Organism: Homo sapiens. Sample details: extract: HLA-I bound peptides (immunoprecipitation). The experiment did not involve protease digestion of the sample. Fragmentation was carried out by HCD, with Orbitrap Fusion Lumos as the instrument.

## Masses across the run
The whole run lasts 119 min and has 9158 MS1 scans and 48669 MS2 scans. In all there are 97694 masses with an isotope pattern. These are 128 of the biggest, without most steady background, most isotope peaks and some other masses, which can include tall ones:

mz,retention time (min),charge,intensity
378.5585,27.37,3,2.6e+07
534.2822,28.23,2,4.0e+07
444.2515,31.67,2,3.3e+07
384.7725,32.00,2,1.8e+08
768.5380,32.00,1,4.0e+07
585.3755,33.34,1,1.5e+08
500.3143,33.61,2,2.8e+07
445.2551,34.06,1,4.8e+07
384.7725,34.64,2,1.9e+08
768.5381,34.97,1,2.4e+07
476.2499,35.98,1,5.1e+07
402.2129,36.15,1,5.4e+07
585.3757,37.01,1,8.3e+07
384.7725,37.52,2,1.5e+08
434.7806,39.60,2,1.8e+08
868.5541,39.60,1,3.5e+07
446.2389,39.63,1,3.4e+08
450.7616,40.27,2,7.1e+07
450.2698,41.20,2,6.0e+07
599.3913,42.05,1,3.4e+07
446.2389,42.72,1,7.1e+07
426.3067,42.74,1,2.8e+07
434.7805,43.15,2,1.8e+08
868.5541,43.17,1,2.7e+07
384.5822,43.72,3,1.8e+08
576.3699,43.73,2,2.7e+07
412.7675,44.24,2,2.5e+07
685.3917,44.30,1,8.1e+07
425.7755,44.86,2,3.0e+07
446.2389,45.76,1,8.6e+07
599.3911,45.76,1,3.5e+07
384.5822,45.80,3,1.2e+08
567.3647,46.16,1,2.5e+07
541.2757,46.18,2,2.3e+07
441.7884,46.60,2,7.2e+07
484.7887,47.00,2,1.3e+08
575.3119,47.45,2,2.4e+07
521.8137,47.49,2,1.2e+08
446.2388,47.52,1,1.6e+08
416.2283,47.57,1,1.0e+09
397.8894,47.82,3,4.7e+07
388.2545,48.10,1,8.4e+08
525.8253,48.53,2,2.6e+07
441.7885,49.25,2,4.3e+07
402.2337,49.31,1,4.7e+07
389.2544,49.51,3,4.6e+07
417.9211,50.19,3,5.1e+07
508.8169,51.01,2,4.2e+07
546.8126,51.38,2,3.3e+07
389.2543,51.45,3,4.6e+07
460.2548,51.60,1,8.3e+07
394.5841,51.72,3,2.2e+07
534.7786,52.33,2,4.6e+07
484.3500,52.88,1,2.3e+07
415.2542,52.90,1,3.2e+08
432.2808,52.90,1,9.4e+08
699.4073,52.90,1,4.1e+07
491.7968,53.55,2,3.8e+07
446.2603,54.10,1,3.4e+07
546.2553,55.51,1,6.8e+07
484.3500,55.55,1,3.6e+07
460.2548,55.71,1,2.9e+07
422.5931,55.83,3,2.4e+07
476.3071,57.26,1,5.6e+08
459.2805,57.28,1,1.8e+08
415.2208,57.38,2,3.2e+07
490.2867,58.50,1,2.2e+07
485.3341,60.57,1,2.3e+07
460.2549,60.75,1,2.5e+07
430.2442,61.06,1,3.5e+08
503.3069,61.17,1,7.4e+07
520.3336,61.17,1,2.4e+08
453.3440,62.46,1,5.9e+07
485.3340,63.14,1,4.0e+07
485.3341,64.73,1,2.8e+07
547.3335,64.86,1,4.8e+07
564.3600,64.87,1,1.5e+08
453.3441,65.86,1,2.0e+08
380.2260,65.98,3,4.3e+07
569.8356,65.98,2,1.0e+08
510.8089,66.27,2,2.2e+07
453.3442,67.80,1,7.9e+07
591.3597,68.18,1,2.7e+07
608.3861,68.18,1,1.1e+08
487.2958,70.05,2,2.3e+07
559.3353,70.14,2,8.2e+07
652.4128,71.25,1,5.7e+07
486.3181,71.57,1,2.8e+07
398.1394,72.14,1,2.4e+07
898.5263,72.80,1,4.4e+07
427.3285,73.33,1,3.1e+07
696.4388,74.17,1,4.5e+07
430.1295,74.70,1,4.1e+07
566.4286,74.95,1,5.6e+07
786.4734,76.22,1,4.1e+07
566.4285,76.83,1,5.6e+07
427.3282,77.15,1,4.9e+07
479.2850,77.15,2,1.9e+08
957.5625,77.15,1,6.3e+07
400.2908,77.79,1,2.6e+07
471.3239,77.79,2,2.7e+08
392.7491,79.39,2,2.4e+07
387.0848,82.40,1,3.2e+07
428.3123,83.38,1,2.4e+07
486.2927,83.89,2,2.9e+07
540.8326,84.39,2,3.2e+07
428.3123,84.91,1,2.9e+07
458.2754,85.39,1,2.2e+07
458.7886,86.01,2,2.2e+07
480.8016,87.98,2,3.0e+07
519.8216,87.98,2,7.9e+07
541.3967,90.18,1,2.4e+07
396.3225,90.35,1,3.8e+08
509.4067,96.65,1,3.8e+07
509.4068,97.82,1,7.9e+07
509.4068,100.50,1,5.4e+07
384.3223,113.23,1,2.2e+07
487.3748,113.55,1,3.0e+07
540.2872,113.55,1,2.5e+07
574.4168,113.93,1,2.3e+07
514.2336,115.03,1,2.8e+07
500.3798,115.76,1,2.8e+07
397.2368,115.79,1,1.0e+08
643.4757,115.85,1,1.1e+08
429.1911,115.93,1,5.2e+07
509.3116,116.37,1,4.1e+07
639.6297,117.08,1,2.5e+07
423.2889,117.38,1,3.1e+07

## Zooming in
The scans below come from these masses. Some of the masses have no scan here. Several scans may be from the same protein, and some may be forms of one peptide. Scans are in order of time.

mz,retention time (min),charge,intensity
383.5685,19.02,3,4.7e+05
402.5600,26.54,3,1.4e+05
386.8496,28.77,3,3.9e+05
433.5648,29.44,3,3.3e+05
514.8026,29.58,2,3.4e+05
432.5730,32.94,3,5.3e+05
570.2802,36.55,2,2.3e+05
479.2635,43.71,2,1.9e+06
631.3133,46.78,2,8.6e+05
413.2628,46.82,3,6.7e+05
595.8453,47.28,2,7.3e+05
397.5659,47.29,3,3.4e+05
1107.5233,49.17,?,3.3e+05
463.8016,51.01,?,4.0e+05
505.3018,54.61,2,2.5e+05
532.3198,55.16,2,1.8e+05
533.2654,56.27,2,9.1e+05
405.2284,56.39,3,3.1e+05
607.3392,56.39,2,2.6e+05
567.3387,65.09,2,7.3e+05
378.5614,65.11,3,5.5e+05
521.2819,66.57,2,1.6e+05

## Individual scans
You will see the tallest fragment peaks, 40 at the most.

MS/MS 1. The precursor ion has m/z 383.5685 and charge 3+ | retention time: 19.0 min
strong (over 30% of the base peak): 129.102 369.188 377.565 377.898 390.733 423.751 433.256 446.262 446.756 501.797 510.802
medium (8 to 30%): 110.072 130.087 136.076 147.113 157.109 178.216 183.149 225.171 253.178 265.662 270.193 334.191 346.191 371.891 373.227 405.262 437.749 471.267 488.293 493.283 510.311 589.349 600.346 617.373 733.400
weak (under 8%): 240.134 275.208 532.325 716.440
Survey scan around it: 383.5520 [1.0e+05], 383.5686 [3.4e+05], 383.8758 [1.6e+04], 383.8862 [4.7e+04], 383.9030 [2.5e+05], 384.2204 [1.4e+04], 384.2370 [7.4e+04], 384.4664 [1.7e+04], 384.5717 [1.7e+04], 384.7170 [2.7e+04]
Best hit: RLYVGREKK [0.99]
Fragment ions:
y1	147.11
y2	275.21
y5	617.37
y6	716.44
b2	270.19
b3	433.26
b4	532.33
b5	589.35
b6++	373.23
b7++	437.75
b8++	501.80
y1-H2O	129.10
y1-NH3	130.09
y5-NH3	600.35
b8-NH3++	493.28
a3	405.26
prec-H2O+++	377.57
internal-GREK	471.27
Y immonium	136.08
prec-H2O+++ M+1	377.90

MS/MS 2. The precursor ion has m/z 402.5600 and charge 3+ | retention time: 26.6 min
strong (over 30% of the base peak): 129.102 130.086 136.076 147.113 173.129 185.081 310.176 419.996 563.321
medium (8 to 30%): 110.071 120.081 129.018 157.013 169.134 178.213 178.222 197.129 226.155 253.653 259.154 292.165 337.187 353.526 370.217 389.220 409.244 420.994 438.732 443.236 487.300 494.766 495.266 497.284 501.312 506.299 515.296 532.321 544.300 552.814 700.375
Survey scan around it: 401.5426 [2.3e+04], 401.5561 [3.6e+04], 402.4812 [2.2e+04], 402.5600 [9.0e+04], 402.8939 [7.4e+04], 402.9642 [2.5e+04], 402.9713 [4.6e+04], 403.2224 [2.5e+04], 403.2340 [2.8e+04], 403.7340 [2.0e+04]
Best hit: TVRASQGPVYK [0.99]
Fragment ions:
y1	147.11
y2	310.18
y3	409.24
y4	506.30
y4++	253.65
y5	563.32
y10++	552.81
b5	515.30
b7	700.38
y1-H2O	129.10
y1-NH3	130.09
y2-H2O	292.17
y9-NH3++	494.77
y10-NH3++	544.30
b5-H2O	497.28
a2	173.13
a5	487.30
internal-PV-CO	169.13
internal-PV	197.13
internal-RASQ	443.24
Y immonium	136.08

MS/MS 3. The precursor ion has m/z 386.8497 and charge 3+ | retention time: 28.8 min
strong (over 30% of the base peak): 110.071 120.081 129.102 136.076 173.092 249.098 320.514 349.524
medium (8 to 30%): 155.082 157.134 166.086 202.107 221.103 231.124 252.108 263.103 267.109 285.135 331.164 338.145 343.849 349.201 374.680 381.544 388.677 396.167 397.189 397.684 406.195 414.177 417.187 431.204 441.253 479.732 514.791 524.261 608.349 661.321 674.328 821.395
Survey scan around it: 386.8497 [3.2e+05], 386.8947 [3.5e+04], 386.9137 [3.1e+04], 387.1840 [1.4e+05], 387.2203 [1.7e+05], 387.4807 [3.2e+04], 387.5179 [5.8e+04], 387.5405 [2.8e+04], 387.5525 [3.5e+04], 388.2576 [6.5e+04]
Best hit: AEHFEKHNF [0.99]
Fragment ions:
y1	166.09
y3	417.19
y5	674.33
y6	821.40
y7++	479.73
b3	338.15
y2-NH3	263.10
b7-H2O++	431.20
a2	173.09
internal-EHF-H2O	396.17
internal-EHF	414.18
H immonium	110.07
F immonium	120.08

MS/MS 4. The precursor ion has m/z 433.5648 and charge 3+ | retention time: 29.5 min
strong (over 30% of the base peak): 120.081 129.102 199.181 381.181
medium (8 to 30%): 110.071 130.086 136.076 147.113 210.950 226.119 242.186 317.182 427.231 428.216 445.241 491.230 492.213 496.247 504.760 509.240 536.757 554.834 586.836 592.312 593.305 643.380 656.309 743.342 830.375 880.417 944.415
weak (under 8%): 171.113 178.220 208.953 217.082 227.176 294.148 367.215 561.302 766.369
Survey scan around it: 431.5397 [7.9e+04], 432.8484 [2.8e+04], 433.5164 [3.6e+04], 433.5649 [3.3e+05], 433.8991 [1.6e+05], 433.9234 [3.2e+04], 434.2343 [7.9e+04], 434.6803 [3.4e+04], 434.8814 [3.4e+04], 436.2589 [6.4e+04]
Best hit: ILKNSSFQSM[+15.9949]K [0.99]
Fragment ions:
y1	147.11
y2	294.15
y3	381.18
y4	509.24
y5	656.31
y6	743.34
y7	830.38
y8	944.42
y9++	536.76
y10++	593.31
b2	227.18
b6	643.38
y1-H2O	129.10
y1-NH3	130.09
y3-CH4SO	317.18
y4-CH4SO	445.24
y4-H2O	491.23
y4-NH3	492.21
y5-CH4SO	592.31
y7-CH4SO	766.37
y8-CH4SO	880.42
y9-CH4SO++	504.76
y10-CH4SO++	561.30
a2	199.18
internal-LK	242.19
F immonium	120.08

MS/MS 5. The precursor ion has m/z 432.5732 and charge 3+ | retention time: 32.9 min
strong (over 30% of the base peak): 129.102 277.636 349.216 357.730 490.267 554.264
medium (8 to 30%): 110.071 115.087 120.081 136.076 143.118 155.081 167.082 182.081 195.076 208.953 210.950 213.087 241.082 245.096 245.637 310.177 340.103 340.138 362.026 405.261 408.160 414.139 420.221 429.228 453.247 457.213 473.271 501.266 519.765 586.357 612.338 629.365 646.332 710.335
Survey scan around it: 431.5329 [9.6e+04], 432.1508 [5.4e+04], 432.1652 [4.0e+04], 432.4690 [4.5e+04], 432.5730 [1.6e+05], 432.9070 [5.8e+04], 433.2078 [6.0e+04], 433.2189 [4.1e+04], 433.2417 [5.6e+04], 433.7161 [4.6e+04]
Best hit: KLKSDGIPM[+15.9949]YK [0.90]
Fragment ions:
y2	310.18
y3	457.21
y4	554.26
y4++	277.64
b6	629.37
y1-H2O	129.10
y4-CH4SO	490.27
y4-CH4SO++	245.64
b6-NH3	612.34
internal-PM[+15.9949]Y	408.16
Y immonium	136.08

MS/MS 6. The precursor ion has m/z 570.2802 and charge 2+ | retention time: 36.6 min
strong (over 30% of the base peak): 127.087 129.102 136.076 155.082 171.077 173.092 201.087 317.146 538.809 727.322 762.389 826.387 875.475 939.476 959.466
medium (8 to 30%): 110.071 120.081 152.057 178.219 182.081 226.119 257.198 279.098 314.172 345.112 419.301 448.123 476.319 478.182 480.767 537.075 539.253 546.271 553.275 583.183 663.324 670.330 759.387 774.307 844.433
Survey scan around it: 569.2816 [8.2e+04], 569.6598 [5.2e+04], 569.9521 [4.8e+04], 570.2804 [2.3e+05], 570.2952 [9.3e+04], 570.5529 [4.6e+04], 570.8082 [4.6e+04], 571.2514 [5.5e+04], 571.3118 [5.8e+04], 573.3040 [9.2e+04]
Best hit: AEIVRQM[+15.9949]NY [0.99]
Fragment ions:
y1	182.08
y5	727.32
y6	826.39
y7	939.48
b2	201.09
b3	314.17
b7	844.43
y2-NH3	279.10
y5-CH4SO	663.32
y6-CH4SO	762.39
y7-CH4SO	875.48
a2	173.09
Y immonium	136.08

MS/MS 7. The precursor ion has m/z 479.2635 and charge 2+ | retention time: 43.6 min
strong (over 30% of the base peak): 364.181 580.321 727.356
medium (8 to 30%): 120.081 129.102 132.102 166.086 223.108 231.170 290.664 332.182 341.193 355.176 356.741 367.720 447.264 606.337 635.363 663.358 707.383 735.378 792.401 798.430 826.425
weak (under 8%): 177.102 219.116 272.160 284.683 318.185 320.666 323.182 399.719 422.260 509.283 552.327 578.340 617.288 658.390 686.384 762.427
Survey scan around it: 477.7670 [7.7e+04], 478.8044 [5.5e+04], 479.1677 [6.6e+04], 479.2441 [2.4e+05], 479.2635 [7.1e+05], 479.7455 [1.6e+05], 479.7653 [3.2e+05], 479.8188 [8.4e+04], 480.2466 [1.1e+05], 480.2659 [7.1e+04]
Best hit: SPRPAAM[+15.9949]VL [0.99]
Fragment ions:
y1	132.10
y2	231.17
b3	341.19
b5	509.28
b6	580.32
b6++	290.66
b7	727.36
b7++	364.18
b8	826.43
b3-H2O	323.18
b7-CH4SO	663.36
b7-H2O++	355.18
b8-CH4SO	762.43
a6	552.33
a8	798.43
prec-CH4SO++	447.26

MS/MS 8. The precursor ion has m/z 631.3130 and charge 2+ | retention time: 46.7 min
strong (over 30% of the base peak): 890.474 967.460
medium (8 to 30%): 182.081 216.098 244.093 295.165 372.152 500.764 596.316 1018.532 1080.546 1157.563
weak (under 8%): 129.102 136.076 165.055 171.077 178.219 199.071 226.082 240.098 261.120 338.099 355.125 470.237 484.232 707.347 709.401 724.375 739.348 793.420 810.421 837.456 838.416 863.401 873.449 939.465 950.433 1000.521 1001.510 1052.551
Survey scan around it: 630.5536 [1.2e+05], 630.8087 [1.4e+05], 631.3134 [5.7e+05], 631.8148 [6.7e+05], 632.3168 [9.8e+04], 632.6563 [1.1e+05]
Best hit: NEQPNRVEIY [0.99]
Fragment ions:
y1	182.08
y2	295.17
y6	793.42
y7	890.47
y8	1018.53
b2	244.09
b3	372.15
b6	739.35
b7	838.42
b8	967.46
b8++	484.23
b9	1080.55
y7-NH3	873.45
y8-H2O	1000.52
y8-NH3	1001.51
y8-H2O++	500.76
b2-H2O	226.08
b3-NH3	355.13
b8-NH3	950.43
a2	216.10
a7	810.42
a8	939.47
a9	1052.55
internal-PNRVE	596.32
internal-PNRVEI	709.40
Y immonium	136.08

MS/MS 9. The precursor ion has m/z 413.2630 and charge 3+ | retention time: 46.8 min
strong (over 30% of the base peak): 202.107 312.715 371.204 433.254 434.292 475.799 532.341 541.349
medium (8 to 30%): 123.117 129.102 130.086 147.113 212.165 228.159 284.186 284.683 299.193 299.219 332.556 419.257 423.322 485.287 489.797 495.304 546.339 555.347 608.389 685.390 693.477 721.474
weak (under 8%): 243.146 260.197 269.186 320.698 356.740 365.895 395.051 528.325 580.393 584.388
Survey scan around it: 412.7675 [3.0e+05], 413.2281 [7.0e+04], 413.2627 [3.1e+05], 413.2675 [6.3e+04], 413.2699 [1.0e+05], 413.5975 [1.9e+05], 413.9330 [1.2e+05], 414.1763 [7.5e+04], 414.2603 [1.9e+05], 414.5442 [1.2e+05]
Best hit: RVDIRPQLLK [0.99]
Fragment ions:
y1	147.11
y2	260.20
y7++	434.29
b3	371.20
b5++	320.70
b7++	433.25
b8++	489.80
b9++	546.34
y1-H2O	129.10
y1-NH3	130.09
internal-IRPQ	495.30

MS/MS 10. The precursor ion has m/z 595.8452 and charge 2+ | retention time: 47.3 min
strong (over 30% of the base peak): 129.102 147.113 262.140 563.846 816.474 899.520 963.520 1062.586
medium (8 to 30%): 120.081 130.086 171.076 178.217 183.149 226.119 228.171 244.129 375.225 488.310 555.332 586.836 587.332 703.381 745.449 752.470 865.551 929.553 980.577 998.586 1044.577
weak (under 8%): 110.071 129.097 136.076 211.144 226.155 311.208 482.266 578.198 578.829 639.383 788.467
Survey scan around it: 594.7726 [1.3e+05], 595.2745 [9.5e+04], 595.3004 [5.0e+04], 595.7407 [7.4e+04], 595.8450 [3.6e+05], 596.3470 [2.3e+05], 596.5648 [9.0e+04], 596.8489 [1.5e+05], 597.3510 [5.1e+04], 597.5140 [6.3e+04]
Best hit: KVM[+15.9949]AGSLLLDK [0.99]
Fragment ions:
y1	147.11
y2	262.14
y3	375.23
y4	488.31
y7	745.45
y9	963.52
y9++	482.27
y10	1062.59
b2	228.17
b7	703.38
b8	816.47
b9	929.55
b10	1044.58
y1-H2O	129.10
y1-NH3	130.09
y2-H2O	244.13
y9-CH4SO	899.52
y10-CH4SO	998.59
b2-NH3	211.14
b3-CH4SO	311.21
b7-CH4SO	639.38
b8-CH4SO	752.47
b9-CH4SO	865.55
b10-CH4SO	980.58
a8	788.47
prec-CH4SO++	563.85
prec-H2O++	586.84
prec-NH3++	587.33

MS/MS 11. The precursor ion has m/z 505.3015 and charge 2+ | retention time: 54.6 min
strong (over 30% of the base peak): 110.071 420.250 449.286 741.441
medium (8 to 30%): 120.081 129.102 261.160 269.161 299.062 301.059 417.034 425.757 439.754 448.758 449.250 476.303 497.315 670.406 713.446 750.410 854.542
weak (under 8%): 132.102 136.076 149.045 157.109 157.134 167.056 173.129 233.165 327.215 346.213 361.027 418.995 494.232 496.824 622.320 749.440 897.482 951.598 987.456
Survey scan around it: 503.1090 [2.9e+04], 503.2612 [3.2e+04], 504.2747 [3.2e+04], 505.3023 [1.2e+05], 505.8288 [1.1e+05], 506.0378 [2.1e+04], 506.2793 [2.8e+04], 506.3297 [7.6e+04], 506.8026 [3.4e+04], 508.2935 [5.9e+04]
Best hit: AVRPVFAHL [0.99]
Fragment ions:
y1	132.10
y2	269.16
y7++	420.25
b3	327.22
b6	670.41
b7	741.44
b8++	439.75
a7	713.45
H immonium	110.07
F immonium	120.08

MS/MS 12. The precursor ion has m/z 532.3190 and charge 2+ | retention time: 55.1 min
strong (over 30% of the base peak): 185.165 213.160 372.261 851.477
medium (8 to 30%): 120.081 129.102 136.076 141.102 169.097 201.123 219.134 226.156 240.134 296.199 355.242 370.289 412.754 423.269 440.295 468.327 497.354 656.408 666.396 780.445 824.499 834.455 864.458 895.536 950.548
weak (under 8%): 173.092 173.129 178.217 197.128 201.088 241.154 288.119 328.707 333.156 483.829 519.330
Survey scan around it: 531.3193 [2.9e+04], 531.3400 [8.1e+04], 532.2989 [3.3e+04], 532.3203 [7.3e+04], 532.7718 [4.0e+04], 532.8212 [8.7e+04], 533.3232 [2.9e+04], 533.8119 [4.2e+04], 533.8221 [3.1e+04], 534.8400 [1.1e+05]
Best hit: LVANFFPKK [0.99]
Fragment ions:
y3	372.26
y4	519.33
y5	666.40
y6	780.45
y7	851.48
y8	950.55
b2	213.16
y1-H2O	129.10
y7-NH3	834.46
a2	185.17
internal-PK	226.16
internal-ANF	333.16
F immonium	120.08

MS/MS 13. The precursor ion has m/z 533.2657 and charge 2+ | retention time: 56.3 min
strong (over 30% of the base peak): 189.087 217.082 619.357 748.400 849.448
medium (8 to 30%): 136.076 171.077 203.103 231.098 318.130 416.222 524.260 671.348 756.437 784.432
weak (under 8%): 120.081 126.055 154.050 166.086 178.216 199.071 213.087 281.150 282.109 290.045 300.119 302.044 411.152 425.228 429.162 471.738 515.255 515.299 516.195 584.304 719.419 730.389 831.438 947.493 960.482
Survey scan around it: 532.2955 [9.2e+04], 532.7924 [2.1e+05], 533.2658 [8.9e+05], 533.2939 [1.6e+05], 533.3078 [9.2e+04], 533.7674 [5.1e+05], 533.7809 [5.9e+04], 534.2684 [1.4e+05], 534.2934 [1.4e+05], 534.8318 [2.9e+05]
Best hit: SETESPRLF [0.99]
Fragment ions:
y1	166.09
y5	619.36
y6	748.40
y7	849.45
y7++	425.23
b2	217.08
b3	318.13
y4-NH3	515.30
y6-H2O	730.39
y7-H2O	831.44
y7-H2O++	416.22
y8-H2O	960.48
b2-H2O	199.07
b3-H2O	300.12
b4-H2O	429.16
b5-H2O	516.20
a2	189.09
prec-H2O++	524.26
internal-ET-CO	203.10
internal-ET-H2O	213.09
internal-ET	231.10
F immonium	120.08

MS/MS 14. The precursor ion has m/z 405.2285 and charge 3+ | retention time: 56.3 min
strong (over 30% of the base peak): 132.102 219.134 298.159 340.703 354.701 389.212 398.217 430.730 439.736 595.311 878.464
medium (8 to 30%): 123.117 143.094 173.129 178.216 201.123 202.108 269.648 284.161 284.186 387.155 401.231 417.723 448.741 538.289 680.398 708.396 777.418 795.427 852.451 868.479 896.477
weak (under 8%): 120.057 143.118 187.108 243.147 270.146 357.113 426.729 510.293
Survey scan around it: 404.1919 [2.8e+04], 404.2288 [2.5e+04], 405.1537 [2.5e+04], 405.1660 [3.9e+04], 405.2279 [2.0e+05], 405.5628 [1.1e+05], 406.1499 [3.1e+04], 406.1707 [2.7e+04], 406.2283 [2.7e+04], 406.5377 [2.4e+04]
Best hit: RPFHGISTVSL [0.99]
Fragment ions:
y1	132.10
y2	219.13
b3	401.23
b4	538.29
b4++	269.65
b5	595.31
b5++	298.16
b6	708.40
b6++	354.70
b7	795.43
b7++	398.22
b8	896.48
b8++	448.74
y2-H2O	201.12
b7-H2O	777.42
b7-H2O++	389.21
b8-H2O	878.46
b8-H2O++	439.74
a4	510.29
a6	680.40
a8	868.48
internal-VS	187.11

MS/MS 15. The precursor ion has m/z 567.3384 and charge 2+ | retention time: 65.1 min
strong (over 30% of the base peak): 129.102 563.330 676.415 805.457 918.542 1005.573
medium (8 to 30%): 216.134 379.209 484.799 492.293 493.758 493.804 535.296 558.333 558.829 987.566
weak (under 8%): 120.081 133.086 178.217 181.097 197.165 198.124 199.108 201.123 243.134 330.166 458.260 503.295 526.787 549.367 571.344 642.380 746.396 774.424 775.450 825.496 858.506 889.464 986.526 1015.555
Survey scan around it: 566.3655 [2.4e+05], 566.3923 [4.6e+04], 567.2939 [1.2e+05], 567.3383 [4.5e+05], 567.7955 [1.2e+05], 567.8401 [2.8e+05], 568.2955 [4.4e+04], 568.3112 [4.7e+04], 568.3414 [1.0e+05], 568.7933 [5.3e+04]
Best hit: KSLELAIGRF [0.99]
Fragment ions:
y3	379.21
y4	492.29
y5	563.33
y6	676.42
y7	805.46
y8	918.54
y9	1005.57
y9++	503.30
b2	216.13
b4	458.26
b5	571.34
b6	642.38
b9++	484.80
y9-H2O	987.57
b2-H2O	198.12
b2-NH3	199.11
prec-H2O++	558.33
prec-NH3++	558.83
internal-SL	201.12
internal-LE	243.13
internal-SLE	330.17
F immonium	120.08

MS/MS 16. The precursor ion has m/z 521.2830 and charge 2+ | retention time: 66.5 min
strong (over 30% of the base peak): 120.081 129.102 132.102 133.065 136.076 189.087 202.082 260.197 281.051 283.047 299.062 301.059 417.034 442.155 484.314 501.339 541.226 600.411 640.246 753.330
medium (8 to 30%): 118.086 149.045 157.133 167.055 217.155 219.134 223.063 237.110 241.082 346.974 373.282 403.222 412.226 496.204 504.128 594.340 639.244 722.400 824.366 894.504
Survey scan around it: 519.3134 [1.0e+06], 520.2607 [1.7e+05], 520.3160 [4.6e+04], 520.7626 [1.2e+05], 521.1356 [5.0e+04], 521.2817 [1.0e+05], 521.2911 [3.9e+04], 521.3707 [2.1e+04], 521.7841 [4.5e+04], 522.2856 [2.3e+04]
Best hit: [-17.0265]-QESNVQLKL [0.99]
Fragment ions:
y1	132.10
y2	260.20
y3	373.28
y4	501.34
y5	600.41
b2	241.08
b4	442.16
b5	541.23
y4-NH3	484.31

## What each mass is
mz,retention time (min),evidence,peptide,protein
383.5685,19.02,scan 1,RLYVGREKK,MIA2
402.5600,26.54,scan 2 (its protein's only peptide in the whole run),TVRASQGPVYK,CARHSP1 (rests on one peptide)
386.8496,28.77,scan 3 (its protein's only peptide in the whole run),AEHFEKHNF,EXOC2 (rests on one peptide)
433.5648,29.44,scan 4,ILKNSSFQSM[+15.9949]K,SULT2A1
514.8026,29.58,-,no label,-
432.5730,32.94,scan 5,KLKSDGIPM[+15.9949]YK,TES
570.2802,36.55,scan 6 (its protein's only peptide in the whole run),AEIVRQM[+15.9949]NY,RAP2B (or a close relative) (rests on one peptide)
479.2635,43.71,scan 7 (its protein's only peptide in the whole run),SPRPAAM[+15.9949]VL,NTN4 (rests on one peptide)
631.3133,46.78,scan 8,NEQPNRVEIY,CYFIP1 (or a close relative)
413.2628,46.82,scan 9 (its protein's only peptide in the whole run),RVDIRPQLLK,HP1BP3 (rests on one peptide)
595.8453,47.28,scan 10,KVM[+15.9949]AGSLLLDK,CYFIP1
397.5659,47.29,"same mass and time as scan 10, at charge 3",KVM[+15.9949]AGSLLLDK,CYFIP1
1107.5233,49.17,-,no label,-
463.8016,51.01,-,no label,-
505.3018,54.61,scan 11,AVRPVFAHL,EFR3A
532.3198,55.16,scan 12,LVANFFPKK,PSME3
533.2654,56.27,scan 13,SETESPRLF,SULT2A1
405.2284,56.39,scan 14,RPFHGISTVSL,DENND4C
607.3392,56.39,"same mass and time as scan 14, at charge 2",RPFHGISTVSL,DENND4C
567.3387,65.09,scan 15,KSLELAIGRF,CYFIP1
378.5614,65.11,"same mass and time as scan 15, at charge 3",KSLELAIGRF,CYFIP1
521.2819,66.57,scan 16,[-17.0265]-QESNVQLKL,SEPTIN10 (or a close relative)

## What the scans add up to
- Scans 4 and 13: 2 peptides of Sulfotransferase 2A1 (SULT2A1, Q06520). These scans cover residues 88-96 and 214-224 of its 285 residues.
- Scans 8, 10 and 15: 3 peptides of Cytoplasmic FMR1-interacting protein 1 (CYFIP1, Q7L576). These scans cover residues 99-108, 715-725 and 778-787 of its 1253 residues. 1 of the peptides could also come from a close relative.